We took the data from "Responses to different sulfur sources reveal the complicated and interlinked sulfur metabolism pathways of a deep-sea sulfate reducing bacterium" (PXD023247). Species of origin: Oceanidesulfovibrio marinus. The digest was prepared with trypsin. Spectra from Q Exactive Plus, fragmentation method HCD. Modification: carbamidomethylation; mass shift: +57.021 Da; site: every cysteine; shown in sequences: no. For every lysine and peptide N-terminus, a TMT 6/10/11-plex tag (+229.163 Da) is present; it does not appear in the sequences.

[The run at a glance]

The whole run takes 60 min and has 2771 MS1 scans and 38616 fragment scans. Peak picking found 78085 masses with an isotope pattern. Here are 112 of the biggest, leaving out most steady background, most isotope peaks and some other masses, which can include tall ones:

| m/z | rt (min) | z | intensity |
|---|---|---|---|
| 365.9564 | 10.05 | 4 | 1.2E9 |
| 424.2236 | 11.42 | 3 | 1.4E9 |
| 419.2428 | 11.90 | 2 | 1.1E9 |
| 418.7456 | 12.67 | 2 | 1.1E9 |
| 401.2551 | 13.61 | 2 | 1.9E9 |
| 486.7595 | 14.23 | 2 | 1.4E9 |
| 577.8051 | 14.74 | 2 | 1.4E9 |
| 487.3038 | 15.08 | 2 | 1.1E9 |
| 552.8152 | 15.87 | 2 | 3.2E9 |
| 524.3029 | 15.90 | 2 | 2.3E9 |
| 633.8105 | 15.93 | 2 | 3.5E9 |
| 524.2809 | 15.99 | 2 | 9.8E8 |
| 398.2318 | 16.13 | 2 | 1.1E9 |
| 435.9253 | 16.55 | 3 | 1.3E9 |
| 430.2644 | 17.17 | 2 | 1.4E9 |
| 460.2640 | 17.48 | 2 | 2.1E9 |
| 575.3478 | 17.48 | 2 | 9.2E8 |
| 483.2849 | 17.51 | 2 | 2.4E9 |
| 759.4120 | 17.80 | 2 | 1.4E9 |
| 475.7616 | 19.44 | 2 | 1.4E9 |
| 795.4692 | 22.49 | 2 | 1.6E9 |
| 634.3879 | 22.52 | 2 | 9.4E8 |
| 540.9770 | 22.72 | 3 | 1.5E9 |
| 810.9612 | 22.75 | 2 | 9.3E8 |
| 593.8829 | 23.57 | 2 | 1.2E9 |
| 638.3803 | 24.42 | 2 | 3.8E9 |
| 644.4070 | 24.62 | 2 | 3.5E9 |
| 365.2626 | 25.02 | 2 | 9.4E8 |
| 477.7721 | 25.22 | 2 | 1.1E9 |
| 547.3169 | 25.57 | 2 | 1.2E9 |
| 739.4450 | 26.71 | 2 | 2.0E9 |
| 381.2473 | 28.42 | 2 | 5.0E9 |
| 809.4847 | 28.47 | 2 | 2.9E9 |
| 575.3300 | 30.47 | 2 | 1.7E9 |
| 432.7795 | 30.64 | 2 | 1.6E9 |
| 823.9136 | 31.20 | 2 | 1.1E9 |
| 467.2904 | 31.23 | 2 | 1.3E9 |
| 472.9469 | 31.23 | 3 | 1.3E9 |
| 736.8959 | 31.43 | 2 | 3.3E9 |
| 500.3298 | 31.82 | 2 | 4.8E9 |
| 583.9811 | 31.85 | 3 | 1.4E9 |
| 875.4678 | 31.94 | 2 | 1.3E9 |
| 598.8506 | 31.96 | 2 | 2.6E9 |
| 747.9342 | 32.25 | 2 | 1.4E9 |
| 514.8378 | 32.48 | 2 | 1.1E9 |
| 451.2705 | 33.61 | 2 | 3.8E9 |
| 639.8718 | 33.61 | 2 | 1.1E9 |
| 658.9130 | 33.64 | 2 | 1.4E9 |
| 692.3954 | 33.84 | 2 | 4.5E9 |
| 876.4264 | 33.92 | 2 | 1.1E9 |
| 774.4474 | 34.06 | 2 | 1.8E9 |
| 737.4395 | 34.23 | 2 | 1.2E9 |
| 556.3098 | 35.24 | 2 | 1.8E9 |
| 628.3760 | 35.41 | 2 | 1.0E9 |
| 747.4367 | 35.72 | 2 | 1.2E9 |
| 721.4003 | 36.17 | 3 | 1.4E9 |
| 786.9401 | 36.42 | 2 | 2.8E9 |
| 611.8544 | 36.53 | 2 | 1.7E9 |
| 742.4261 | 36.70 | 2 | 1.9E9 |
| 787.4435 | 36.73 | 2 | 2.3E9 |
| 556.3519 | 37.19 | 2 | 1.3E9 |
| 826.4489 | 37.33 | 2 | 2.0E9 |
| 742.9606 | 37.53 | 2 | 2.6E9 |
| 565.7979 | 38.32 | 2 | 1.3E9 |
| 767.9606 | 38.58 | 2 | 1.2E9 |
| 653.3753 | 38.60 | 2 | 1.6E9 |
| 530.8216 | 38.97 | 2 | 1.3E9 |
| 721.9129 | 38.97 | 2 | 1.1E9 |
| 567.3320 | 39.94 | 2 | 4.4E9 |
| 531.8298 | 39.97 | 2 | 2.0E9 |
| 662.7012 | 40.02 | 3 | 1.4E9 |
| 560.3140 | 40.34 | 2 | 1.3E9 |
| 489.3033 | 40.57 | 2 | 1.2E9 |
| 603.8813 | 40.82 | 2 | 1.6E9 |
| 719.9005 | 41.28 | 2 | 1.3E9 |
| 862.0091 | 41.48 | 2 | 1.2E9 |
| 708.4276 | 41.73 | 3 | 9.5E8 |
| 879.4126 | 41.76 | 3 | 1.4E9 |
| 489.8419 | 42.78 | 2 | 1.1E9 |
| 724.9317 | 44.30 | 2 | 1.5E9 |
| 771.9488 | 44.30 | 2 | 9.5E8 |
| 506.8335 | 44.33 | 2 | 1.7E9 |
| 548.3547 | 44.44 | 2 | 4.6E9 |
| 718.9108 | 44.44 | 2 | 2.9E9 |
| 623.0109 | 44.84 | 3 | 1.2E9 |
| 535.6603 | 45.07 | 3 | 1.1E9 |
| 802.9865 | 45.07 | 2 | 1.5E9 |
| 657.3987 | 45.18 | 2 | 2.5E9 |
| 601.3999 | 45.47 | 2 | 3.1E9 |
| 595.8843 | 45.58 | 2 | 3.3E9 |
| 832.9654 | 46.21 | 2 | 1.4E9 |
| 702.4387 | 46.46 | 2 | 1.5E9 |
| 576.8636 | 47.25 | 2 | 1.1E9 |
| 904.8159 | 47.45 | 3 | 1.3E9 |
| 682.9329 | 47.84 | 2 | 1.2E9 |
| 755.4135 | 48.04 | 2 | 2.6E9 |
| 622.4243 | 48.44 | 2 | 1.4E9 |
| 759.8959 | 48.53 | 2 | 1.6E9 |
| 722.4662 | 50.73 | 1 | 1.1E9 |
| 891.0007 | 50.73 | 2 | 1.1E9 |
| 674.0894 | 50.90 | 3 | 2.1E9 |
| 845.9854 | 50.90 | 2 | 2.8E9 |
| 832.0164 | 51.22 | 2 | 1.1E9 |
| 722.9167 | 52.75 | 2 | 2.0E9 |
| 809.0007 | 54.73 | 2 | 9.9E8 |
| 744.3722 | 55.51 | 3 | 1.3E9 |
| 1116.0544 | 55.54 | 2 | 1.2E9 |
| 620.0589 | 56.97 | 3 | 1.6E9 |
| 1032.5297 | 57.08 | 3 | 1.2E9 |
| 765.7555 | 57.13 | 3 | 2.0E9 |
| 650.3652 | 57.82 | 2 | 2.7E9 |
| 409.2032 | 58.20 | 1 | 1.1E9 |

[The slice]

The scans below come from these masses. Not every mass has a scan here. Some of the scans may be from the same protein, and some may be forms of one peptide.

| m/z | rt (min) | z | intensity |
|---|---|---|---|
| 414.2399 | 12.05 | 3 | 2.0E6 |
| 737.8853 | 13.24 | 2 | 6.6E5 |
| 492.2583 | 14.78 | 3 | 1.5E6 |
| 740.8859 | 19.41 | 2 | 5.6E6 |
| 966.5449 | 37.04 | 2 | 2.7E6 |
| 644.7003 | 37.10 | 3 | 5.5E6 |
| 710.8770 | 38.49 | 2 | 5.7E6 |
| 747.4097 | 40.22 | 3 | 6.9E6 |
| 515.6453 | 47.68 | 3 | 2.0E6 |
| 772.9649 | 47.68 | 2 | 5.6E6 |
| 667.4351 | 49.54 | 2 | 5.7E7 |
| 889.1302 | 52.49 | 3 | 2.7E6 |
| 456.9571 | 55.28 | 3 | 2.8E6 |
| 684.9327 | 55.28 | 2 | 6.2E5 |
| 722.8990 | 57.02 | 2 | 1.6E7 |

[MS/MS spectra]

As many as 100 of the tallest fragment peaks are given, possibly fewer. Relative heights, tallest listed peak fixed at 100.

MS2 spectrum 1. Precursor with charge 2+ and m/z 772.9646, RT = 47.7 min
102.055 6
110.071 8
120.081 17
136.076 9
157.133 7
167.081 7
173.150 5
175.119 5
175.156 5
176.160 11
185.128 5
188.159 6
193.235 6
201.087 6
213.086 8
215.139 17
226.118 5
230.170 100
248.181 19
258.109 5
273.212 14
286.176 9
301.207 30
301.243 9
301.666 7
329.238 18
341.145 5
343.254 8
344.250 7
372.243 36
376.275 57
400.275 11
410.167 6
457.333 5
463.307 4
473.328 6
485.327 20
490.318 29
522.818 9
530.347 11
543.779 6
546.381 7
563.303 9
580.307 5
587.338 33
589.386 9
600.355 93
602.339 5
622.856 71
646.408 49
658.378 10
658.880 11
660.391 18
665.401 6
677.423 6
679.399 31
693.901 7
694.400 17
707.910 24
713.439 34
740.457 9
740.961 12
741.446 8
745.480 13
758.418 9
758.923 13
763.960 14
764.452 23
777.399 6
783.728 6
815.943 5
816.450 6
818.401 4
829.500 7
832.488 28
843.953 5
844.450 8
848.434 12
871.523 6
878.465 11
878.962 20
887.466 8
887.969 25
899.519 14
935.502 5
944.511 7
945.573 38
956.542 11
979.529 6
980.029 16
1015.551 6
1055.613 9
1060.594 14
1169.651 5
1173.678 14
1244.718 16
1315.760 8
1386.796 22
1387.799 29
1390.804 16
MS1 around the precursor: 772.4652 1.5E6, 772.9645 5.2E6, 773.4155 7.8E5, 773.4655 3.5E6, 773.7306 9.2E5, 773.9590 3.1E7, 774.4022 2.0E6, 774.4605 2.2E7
Possible identities:
* AALDLWGVNK (0.99)
Source protein: PAS domain-containing protein (DQK91_01835, A0A6P1ZLK2)
Ions assigned:
- y1, 376.275
- y2, 490.318
- y3, 589.386
- y4, 646.408
- y5, 832.488
- y6, 945.573
- y7, 1060.594
- y8, 1173.678
- y8^2, 587.338
- y9, 1244.718
- y9^2, 622.856
- b1, 301.207
- b2, 372.243
- b3, 485.327
- b4, 600.355
- b5, 713.439
- b6, 899.519
- b7, 956.542
- b8, 1055.613
- b9, 1169.651
- a1, 273.212
- a2, 344.250
- a3, 457.333
- a6, 871.523
- precursor-18^2, 763.960
- precursor-17^2, 764.452
- AL-28 internal, 157.133
- AL internal, 185.128
- intact tag, 230.170

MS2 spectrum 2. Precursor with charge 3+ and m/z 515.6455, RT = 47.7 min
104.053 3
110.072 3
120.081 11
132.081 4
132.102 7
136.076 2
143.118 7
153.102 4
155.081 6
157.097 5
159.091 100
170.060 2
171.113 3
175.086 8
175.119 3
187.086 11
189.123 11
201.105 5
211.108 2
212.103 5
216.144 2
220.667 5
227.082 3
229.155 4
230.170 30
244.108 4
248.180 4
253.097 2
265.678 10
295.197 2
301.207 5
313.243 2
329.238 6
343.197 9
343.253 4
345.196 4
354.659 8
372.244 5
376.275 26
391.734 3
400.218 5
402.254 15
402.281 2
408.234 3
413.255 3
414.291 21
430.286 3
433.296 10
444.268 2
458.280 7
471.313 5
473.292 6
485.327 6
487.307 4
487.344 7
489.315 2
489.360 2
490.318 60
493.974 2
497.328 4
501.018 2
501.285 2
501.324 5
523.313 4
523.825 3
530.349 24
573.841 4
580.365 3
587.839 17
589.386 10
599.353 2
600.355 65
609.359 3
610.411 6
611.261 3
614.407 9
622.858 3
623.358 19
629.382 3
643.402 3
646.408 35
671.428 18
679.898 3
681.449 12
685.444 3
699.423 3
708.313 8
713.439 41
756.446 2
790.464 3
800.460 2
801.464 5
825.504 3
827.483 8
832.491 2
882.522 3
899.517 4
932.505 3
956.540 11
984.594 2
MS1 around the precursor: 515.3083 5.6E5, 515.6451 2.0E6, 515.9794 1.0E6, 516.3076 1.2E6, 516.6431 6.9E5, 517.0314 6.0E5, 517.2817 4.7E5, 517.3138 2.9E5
Same neutral mass as scan 1, in a different charge state and at about the same time. The peaks in common include that scan's b6, b7, y1, y2, y3, y4, y5 and y9^2.
Possible identities:
* AALDLWGVNK (0.99)
Source protein: PAS domain-containing protein (DQK91_01835, A0A6P1ZLK2)
Ions assigned:
- y1, 376.275
- y2, 490.318
- y3, 589.386
- y3^2, 295.197
- y4, 646.408
- y5, 832.491
- y6^2, 473.292
- y9^2, 622.858
- b1, 301.207
- b2, 372.244
- b3, 485.327
- b4, 600.355
- b5, 713.439
- b6, 899.517
- b7, 956.540
- y4-17, 629.382
- y5-17^2, 408.234
- a5, 685.444
- GV internal, 157.097
- WG internal, 244.108
- imm(W), 159.091
- intact tag, 230.170

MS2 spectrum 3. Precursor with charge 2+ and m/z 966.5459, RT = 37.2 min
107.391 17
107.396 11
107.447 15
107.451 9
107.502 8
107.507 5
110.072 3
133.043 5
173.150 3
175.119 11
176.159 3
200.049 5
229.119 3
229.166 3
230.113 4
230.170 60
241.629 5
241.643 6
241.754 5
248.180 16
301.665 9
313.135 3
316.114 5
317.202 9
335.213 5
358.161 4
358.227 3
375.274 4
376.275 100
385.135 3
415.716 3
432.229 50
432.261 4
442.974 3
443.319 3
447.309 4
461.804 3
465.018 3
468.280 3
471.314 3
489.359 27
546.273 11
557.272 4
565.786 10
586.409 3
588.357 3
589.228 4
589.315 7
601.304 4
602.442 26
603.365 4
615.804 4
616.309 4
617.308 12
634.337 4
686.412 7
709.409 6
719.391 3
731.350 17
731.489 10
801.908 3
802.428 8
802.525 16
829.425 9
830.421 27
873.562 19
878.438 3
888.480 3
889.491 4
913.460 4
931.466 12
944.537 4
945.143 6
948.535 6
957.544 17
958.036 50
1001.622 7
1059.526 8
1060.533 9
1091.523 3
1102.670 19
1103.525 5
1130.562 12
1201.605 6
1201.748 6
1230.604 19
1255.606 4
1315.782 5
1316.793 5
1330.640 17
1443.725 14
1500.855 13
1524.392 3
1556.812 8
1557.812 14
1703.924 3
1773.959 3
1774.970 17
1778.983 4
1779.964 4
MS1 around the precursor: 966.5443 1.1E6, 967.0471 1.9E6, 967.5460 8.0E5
Possible identities:
* SDNANVTQAAELIK (0.99)
Source protein: PAS domain-containing sensor histidine kinase (E8L03_10635, A0ABX6NH37)
Ions assigned:
- y1, 376.275
- y2, 489.359
- y3, 602.442
- y4, 731.489
- y5, 802.525
- y6, 873.562
- y7, 1001.622
- y8, 1102.670
- y9, 1201.748
- y10, 1315.782
- y12, 1500.855
- b1, 317.202
- b2, 432.229
- b3, 546.273
- b4, 617.308
- b5, 731.350
- b6, 830.421
- b7, 931.466
- b8, 1059.526
- b9, 1130.562
- b10, 1201.605
- b11, 1330.640
- b12, 1443.725
- b13, 1556.812
- b7-18, 913.460
- a4, 589.315
- a6, 802.428
- precursor-18^2, 957.544
- precursor-17^2, 958.036
- TQ internal, 230.113
- intact tag, 230.170
- b8 M+1, 1060.533
- y10 M+1, 1316.793
- b13 M+1, 1557.812

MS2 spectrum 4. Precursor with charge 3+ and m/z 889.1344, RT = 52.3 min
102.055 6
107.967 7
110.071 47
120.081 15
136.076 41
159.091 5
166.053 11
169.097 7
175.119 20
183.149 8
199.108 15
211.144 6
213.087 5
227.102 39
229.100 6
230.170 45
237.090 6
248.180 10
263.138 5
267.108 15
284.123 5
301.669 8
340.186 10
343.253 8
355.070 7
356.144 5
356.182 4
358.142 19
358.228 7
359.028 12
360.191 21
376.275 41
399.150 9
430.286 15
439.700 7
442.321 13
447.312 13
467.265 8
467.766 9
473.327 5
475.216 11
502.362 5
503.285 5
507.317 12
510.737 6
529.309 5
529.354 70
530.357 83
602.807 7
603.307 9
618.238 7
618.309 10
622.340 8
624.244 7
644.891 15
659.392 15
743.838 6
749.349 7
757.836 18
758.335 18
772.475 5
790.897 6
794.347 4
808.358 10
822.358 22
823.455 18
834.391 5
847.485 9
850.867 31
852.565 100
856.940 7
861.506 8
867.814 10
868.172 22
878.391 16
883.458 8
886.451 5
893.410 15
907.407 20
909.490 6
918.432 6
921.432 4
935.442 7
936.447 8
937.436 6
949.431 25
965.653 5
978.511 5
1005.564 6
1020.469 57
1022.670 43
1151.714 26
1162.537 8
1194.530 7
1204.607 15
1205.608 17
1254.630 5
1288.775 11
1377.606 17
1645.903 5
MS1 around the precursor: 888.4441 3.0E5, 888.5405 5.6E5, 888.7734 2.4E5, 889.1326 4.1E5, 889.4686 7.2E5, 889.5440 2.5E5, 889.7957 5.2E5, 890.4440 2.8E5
Possible identities:
* QMEMEAAPMEHEGLPAALIVLR (0.90)
Source protein: PAS domain-containing protein (DQK91_01835, A0A6P1ZLK2)
Ions assigned:
- y1, 175.119
- y8, 852.565
- y9, 965.653
- y10, 1022.670
- y11, 1151.714
- y12, 1288.775
- y12^2, 644.891
- y15, 1645.903
- y15^2, 823.455
- b1, 358.228
- b3, 618.309
- b4, 749.349
- b5, 878.391
- b6, 949.431
- b7, 1020.469
- b10, 1377.606
- b11^2, 757.836
- b12^2, 822.358
- b13^2, 850.867
- b14^2, 907.407
- a6, 921.432
- precursor-17^3, 883.458
- PME internal, 358.142
- PMEHE internal, 624.244
- imm(E), 102.055
- imm(H), 110.071
- intact tag, 230.170
- b11^2 M+1, 758.335

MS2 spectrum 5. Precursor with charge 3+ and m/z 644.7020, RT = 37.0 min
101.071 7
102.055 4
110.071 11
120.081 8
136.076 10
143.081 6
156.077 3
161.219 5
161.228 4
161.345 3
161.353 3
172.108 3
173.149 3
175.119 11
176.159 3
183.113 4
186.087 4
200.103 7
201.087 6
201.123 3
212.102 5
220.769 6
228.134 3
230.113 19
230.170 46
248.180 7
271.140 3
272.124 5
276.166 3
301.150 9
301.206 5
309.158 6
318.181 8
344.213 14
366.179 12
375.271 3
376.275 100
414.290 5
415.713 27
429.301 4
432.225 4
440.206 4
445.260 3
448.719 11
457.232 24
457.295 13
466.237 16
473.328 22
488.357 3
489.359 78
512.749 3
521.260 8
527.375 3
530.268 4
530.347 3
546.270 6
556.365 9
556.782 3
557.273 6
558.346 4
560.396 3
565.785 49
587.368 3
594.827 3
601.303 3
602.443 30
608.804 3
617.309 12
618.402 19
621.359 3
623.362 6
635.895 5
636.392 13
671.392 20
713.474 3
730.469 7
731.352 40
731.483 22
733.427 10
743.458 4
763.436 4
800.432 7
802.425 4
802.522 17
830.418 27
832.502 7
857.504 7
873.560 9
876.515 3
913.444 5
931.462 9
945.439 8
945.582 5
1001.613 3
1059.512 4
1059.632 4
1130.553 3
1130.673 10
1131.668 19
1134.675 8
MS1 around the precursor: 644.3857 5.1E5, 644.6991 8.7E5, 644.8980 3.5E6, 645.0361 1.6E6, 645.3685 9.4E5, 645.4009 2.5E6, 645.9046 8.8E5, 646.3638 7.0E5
The same neutral mass as scan 3, in a different charge state and at about the same time. Shared peaks include scan 3's b9, y1, y2, y3, y4, y5, y6 and y7.
Possible identities:
* SDNANVTQAAELIK (0.99)
Source protein: PAS domain-containing sensor histidine kinase (E8L03_10635, A0ABX6NH37)
Ions assigned:
- y1, 376.275
- y2, 489.359
- y3, 602.443
- y4, 731.483
- y5, 802.522
- y6, 873.560
- y7, 1001.613
- b2, 432.225
- b3, 546.270
- b4, 617.309
- b5, 731.352
- b6, 830.418
- b7, 931.462
- b8, 1059.512
- b9, 1130.553
- y4-18, 713.474
- b7-18, 913.444
- a6, 802.425
- QAA internal, 271.140
- AAE internal, 272.124
- TQA internal, 301.150
- imm(Q), 101.071
- imm(E), 102.055
- intact tag, 230.170
Likely co-fragmented peptide: NLVDELK (2+, m/z 644.90): b2 457.295, b3 556.365, y3 618.402, b4 671.392, y4 733.427, b5 800.432, y6 945.582

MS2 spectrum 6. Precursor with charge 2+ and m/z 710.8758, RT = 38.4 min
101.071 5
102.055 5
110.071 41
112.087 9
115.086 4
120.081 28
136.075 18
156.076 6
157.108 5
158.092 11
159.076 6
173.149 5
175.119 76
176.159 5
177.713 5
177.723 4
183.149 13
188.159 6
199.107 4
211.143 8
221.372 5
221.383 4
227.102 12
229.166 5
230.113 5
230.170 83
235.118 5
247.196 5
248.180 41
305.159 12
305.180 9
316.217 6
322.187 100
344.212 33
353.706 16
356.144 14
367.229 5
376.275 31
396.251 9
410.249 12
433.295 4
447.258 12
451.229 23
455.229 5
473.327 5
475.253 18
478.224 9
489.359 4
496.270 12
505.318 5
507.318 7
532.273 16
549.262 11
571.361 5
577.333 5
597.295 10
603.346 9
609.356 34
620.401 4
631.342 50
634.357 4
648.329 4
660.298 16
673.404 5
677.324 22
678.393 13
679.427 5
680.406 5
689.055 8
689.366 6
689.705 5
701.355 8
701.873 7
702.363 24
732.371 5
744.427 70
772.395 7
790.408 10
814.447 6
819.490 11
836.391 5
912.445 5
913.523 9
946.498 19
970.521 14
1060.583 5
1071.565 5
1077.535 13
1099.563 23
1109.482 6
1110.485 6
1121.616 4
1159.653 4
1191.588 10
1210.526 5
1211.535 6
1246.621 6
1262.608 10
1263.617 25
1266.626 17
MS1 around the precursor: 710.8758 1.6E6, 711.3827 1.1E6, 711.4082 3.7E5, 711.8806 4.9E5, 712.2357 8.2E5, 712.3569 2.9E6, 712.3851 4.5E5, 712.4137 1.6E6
Possible identities:
* NMGVIPEEFR (0.99)
Source protein: PAS domain-containing sensor histidine kinase (E8L03_10635, A0ABX6NH37)
Ions assigned:
- y1, 175.119
- y2, 322.187
- y3, 451.229
- y5, 677.324
- y6, 790.408
- y8, 946.498
- y9, 1077.535
- b1, 344.212
- b2, 475.253
- b3, 532.273
- b4, 631.342
- b5, 744.427
- b7, 970.521
- b8, 1099.563
- b9, 1246.621
- y1-18, 157.108
- y1-17, 158.092
- y2-17, 305.159
- y5-17, 660.298
- y6-18, 772.395
- a1, 316.217
- a2, 447.258
- a4, 603.346
- a8, 1071.565
- precursor-18^2, 701.873
- precursor-17^2, 702.363
- IP-28 internal, 183.149
- PE-28 internal, 199.107
- IP internal, 211.143
- PE internal, 227.102
- PEE internal, 356.144
- imm(E), 102.055
- imm(R-17), 112.087
- imm(F), 120.081
- intact tag, 230.170

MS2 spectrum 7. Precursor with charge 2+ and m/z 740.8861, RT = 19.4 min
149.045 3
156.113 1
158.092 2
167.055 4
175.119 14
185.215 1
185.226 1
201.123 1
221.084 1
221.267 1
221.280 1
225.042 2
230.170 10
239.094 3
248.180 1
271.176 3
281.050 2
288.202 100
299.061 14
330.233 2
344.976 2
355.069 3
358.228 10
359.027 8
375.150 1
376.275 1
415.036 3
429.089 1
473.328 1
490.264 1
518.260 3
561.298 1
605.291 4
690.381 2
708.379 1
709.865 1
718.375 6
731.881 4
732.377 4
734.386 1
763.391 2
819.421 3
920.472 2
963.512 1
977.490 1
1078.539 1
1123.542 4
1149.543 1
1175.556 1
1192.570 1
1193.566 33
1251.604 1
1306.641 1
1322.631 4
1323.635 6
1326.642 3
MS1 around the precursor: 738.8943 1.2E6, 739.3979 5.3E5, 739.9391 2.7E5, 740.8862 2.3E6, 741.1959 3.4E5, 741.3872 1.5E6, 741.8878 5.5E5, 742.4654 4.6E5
Possible identities:
* QCSITTGTDIR (0.99)
Source protein: PAS domain-containing protein (DQK91_01835, A0A6P1ZLK2)
Ions assigned:
- y1, 175.119
- y2, 288.202
- y5, 561.298
- y7, 763.391
- y9, 963.512
- y10, 1123.542
- b1, 358.228
- b2, 518.260
- b3, 605.291
- b4, 718.375
- b5, 819.421
- b6, 920.472
- b7, 977.490
- b8, 1078.539
- b9, 1193.566
- b10, 1306.641
- y1-17, 158.092
- y2-17, 271.176
- b9-18, 1175.556
- a1, 330.233
- a2, 490.264
- a4, 690.381
- precursor-18^2, 731.881
- precursor-17^2, 732.377
- SI internal, 201.123
- TGTD internal, 375.150
- intact tag, 230.170

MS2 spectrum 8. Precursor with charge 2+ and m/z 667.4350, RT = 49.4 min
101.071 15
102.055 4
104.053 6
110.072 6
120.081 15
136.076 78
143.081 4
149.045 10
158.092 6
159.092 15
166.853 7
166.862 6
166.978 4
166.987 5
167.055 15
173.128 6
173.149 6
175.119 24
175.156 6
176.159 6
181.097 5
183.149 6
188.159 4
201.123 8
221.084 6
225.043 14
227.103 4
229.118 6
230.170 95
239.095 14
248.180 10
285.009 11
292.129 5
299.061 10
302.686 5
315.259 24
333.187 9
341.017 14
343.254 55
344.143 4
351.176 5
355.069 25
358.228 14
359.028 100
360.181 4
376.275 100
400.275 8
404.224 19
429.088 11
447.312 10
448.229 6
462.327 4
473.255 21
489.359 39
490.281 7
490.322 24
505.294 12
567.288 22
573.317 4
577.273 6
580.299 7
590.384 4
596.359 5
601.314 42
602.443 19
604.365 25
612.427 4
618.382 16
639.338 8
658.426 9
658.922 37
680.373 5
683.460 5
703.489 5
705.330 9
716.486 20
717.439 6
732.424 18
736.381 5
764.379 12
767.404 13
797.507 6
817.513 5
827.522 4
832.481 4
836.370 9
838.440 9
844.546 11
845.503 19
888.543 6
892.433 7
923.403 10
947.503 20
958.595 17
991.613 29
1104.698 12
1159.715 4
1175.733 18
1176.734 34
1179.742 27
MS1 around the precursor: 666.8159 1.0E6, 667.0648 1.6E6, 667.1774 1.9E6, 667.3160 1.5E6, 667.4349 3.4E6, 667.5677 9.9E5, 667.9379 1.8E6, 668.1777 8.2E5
Possible identities:
* LFQNLIK (0.99)
Source protein: PAS domain-containing sensor histidine kinase (E8L03_10635, A0ABX6NH37)
Ions assigned:
- y1, 376.275
- y2, 489.359
- y3, 602.443
- y4, 716.486
- y5, 844.546
- y6, 991.613
- b1, 343.254
- b2, 490.322
- b3, 618.382
- b4, 732.424
- b5, 845.503
- b6, 958.595
- y5-17, 827.522
- a1, 315.259
- a2, 462.327
- a3, 590.384
- a5, 817.513
- precursor-18^2, 658.426
- precursor-17^2, 658.922
- imm(Q), 101.071
- imm(F), 120.081
- intact tag, 230.170

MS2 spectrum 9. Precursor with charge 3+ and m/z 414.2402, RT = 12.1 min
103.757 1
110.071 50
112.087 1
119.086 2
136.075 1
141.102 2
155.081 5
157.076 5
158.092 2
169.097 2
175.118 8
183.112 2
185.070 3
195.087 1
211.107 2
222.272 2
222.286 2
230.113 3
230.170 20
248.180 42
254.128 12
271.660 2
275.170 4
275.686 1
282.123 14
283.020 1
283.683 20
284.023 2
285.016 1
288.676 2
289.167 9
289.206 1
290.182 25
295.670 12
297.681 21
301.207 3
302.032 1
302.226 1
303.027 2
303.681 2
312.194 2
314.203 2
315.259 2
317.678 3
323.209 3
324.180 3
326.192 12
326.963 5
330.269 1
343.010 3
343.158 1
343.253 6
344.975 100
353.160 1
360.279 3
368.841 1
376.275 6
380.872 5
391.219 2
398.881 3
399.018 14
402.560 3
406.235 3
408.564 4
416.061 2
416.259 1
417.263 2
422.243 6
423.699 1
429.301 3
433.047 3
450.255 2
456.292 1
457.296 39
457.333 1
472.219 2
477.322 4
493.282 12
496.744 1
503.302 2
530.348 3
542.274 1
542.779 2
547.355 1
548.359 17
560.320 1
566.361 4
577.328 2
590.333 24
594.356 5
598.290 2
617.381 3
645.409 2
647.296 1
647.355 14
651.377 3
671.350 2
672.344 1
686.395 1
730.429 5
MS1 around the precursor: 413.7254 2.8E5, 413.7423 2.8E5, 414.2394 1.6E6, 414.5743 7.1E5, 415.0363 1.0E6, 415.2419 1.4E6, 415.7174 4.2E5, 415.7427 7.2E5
Possible identities: unidentified

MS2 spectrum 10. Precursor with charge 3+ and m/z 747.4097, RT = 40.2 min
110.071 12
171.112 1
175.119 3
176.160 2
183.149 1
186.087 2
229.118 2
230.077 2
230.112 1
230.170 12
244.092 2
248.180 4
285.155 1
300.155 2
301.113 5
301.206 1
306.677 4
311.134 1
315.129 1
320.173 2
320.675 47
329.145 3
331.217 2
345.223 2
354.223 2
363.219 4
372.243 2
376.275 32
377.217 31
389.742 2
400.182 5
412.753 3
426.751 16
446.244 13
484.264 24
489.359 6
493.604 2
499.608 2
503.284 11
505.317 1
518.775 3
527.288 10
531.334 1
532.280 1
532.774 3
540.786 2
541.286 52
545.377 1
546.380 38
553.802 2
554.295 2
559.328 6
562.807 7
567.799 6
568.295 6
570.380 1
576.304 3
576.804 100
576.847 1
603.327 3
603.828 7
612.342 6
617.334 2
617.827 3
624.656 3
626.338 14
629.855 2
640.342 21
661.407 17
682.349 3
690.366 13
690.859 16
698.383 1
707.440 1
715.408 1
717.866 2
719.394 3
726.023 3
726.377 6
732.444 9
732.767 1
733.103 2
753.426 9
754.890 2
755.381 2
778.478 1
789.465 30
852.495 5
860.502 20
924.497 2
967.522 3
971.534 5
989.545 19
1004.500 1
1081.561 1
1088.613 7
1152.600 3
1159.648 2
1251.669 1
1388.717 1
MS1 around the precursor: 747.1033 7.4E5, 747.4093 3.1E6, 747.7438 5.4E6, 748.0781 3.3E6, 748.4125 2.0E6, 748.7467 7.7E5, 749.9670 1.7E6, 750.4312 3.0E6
Possible identities:
* AAMHIVDNAVEAGADGLK (0.99)
Source protein: histidine kinase (E8L03_09045, A0ABX6NES3)
Ions assigned:
- y1, 376.275
- y2, 489.359
- y3, 546.380
- y4, 661.407
- y5, 732.444
- y6, 789.465
- y7, 860.502
- y8, 989.545
- y9, 1088.613
- y10, 1159.648
- y12, 1388.717
- b1, 301.206
- b2, 372.243
- b3, 503.284
- b4, 640.342
- b4^2, 320.675
- b5, 753.426
- b5^2, 377.217
- b6, 852.495
- b6^2, 426.751
- b7, 967.522
- b7^2, 484.264
- b8, 1081.561
- b8^2, 541.286
- b9, 1152.600
- b9^2, 576.804
- b10, 1251.669
- b10^2, 626.338
- b11^2, 690.859
- b12^2, 726.377
- b13^2, 754.890
- y8-18, 971.534
- b8-18^2, 532.280
- b8-17^2, 532.774
- b9-18^2, 567.799
- b9-17^2, 568.295
- b10-18^2, 617.334
- b10-17^2, 617.827
- b11-17^2, 682.349
- b12-17^2, 717.866
- AV internal, 171.112
- NA internal, 186.087
- VE internal, 229.118
- DN internal, 230.077
- GAD internal, 244.092
- NAV internal, 285.155
- AVE internal, 300.155
- DNA internal, 301.113
- AGAD internal, 315.129
- VDN internal, 329.145
- VDNA internal, 400.182
- imm(H), 110.071
- intact tag, 230.170

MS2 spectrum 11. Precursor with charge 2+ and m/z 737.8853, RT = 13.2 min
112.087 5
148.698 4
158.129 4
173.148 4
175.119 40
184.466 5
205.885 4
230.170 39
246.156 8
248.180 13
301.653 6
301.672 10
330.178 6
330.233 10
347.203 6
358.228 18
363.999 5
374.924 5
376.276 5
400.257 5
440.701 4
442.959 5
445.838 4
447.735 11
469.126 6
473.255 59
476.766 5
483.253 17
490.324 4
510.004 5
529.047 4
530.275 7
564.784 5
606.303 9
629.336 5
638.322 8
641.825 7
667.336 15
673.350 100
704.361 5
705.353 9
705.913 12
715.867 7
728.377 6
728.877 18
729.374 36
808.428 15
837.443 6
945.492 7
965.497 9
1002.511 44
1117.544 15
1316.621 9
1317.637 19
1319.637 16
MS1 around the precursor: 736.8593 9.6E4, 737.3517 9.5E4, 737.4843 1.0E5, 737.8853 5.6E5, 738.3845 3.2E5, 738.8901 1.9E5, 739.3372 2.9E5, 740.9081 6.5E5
Possible identities:
* QN[Deamidated]GHGLGAYTAR (0.99)
Source protein: PAS domain-containing sensor histidine kinase (E8L03_10635, A0ABX6NH37)
Ions assigned:
- y1, 175.119
- y2, 246.156
- y3, 347.203
- y6, 638.322
- y8, 808.428
- y9, 945.492
- y10, 1002.511
- y11, 1117.544
- b1, 358.228
- b2, 473.255
- b3, 530.275
- b4, 667.336
- b6, 837.443
- b7^2, 447.735
- b8, 965.497
- b8^2, 483.253
- b9^2, 564.784
- y3-17, 330.178
- b10-18^2, 606.303
- b11-18^2, 641.825
- a1, 330.233
- precursor-18^2, 728.877
- precursor-17^2, 729.374
- imm(R-17), 112.087
- intact tag, 230.170

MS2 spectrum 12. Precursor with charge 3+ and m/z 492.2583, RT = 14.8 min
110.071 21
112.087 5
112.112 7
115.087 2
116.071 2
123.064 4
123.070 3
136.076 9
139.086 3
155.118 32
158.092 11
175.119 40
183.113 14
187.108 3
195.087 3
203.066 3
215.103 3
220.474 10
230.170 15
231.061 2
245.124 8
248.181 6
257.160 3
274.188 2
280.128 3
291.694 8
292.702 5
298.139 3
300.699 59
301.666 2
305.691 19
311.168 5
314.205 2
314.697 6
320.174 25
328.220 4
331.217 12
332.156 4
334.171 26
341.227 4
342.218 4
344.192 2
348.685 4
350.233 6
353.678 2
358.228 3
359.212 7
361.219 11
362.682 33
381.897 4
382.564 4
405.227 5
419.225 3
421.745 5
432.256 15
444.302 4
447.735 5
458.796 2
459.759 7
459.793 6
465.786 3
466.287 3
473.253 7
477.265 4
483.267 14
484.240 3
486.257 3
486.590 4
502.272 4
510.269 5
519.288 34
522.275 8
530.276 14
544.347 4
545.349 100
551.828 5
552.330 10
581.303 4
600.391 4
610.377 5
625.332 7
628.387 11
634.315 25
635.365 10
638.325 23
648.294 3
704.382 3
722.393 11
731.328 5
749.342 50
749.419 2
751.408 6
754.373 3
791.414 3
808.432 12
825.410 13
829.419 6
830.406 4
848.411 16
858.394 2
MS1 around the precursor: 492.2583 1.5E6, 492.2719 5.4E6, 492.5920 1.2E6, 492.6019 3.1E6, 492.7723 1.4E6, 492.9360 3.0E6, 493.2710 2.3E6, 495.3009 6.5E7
The same neutral mass as scan 11, at another charge, but 2 min later. The peaks in common include scan 11's b1, b2, b3, b7^2, y1, y6 and y8.
Possible identities:
* QN[Deamidated]GHGLGAYTAR (0.95)
Source protein: PAS domain-containing sensor histidine kinase (E8L03_10635, A0ABX6NH37)
Ions assigned:
- y1, 175.119
- y4, 510.269
- y5, 581.303
- y6, 638.325
- y7, 751.408
- y8, 808.432
- b1, 358.228
- b2, 473.253
- b3, 530.276
- b4^2, 334.171
- b5^2, 362.682
- b6^2, 419.225
- b7^2, 447.735
- y1-17, 158.092
- b5-18^2, 353.678
- precursor-18^3, 486.257
- imm(H), 110.071
- imm(R-17), 112.087
- imm(Y), 136.076
- intact tag, 230.170
- precursor-18^3 M+1, 486.590

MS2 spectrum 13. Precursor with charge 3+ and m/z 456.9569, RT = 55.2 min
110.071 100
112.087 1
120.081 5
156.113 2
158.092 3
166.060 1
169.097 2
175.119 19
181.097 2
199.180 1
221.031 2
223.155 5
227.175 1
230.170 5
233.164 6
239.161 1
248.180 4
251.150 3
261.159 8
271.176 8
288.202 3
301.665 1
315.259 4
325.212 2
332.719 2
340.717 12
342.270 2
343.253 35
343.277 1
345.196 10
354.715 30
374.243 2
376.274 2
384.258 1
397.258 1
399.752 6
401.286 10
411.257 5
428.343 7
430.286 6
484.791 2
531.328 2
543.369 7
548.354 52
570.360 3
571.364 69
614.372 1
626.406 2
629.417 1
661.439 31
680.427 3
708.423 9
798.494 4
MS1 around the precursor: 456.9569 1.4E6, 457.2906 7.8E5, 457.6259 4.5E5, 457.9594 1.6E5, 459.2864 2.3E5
Possible identities:
* DLLHIFILR (0.99)
Source protein: PAS domain-containing sensor histidine kinase (E8L03_10635, A0ABX6NH37)
Ions assigned:
- y1, 175.119
- y2, 288.202
- y3, 401.286
- y4, 548.354
- y5, 661.439
- y6, 798.494
- y6^2, 399.752
- b1, 345.196
- b3, 571.364
- b4, 708.423
- b4^2, 354.715
- b5^2, 411.257
- b6^2, 484.791
- y1-17, 158.092
- y2-17, 271.176
- y3-17, 384.258
- y4-17, 531.328
- a2, 430.286
- a3, 543.369
- a4, 680.427
- LL-28 internal, 199.180
- LH-28 internal, 223.155
- LL internal, 227.175
- IF-28 internal, 233.164
- LH internal, 251.150
- IF internal, 261.159
- IFI internal, 374.243
- imm(H), 110.071
- imm(R-17), 112.087
- imm(F), 120.081
- intact tag, 230.170

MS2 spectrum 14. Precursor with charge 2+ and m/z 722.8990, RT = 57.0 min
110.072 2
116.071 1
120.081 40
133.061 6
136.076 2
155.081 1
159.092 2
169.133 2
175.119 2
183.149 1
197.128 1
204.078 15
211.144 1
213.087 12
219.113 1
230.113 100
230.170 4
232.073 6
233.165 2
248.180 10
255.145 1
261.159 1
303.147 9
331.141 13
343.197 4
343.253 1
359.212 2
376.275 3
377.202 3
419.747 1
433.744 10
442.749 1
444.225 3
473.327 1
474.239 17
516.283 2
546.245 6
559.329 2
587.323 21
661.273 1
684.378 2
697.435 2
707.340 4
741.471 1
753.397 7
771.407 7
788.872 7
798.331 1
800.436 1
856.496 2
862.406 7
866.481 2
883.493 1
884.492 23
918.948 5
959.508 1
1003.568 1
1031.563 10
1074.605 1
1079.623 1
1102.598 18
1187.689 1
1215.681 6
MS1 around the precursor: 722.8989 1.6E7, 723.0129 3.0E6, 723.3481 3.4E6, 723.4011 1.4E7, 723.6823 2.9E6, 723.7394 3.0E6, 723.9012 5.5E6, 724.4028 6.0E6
Possible identities:
* EDIPSLFALPN (0.99)
Source protein: PAS domain-containing sensor histidine kinase (E8L03_10635, A0ABX6NH37)
Ions assigned:
- y1, 133.061
- y2, 230.113
- y3, 343.197
- b1, 359.212
- b2, 474.239
- b3, 587.323
- b4, 684.378
- b5, 771.407
- b6, 884.492
- b7, 1031.563
- b8, 1102.598
- b9, 1215.681
- y2-17, 213.087
- b5-18, 753.397
- b6-18, 866.481
- a3, 559.329
- a6, 856.496
- a7, 1003.568
- a8, 1074.605
- a9, 1187.689
- IP-28 internal, 183.149
- IP internal, 211.144
- FA internal, 219.113
- LF-28 internal, 233.165
- LF internal, 261.159
- PSLFA internal, 516.283
- imm(F), 120.081
- intact tag, 230.170

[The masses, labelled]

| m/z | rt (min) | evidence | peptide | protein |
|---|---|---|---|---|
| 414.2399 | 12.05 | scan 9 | no label | - |
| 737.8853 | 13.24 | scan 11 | QN[Deamidated]GHGLGAYTAR | PAS domain-containing sensor histidine kinase (A0ABX6NH37) |
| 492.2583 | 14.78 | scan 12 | QN[Deamidated]GHGLGAYTAR | PAS domain-containing sensor histidine kinase (A0ABX6NH37) |
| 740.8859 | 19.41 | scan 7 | QCSITTGTDIR | PAS domain-containing protein (A0A6P1ZLK2) |
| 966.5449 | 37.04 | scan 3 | SDNANVTQAAELIK | PAS domain-containing sensor histidine kinase (A0ABX6NH37) |
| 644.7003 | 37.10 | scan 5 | SDNANVTQAAELIK | PAS domain-containing sensor histidine kinase (A0ABX6NH37) |
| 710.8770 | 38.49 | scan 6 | NMGVIPEEFR | PAS domain-containing sensor histidine kinase (A0ABX6NH37) |
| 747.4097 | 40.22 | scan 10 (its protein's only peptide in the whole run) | AAMHIVDNAVEAGADGLK | histidine kinase (A0ABX6NES3) (rests on one peptide) |
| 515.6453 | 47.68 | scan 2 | AALDLWGVNK | PAS domain-containing protein (A0A6P1ZLK2) |
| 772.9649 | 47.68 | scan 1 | AALDLWGVNK | PAS domain-containing protein (A0A6P1ZLK2) |
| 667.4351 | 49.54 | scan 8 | LFQNLIK | PAS domain-containing sensor histidine kinase (A0ABX6NH37) |
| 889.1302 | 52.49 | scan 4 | QMEMEAAPMEHEGLPAALIVLR | PAS domain-containing protein (A0A6P1ZLK2) |
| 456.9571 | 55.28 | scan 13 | DLLHIFILR | PAS domain-containing sensor histidine kinase (A0ABX6NH37) |
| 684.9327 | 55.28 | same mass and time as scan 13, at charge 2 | DLLHIFILR | PAS domain-containing sensor histidine kinase (A0ABX6NH37) |
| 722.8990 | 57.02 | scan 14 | EDIPSLFALPN | PAS domain-containing sensor histidine kinase (A0ABX6NH37) |

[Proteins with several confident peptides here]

- Scans 1, 2, 4 and 7: 3 peptides of PAS domain-containing protein (DQK91_01835, A0A6P1ZLK2). These scans cover residues 37-46, 84-105 and 164-174 of its 568 residues.
- Scans 3, 5, 6, 8, 11, 12, 13 and 14: 6 peptides of PAS domain-containing sensor histidine kinase (E8L03_10635, A0ABX6NH37). These scans cover residues 70-80, 113-121, 162-175, 255-261, 290-299 and 311-322 of its 355 residues.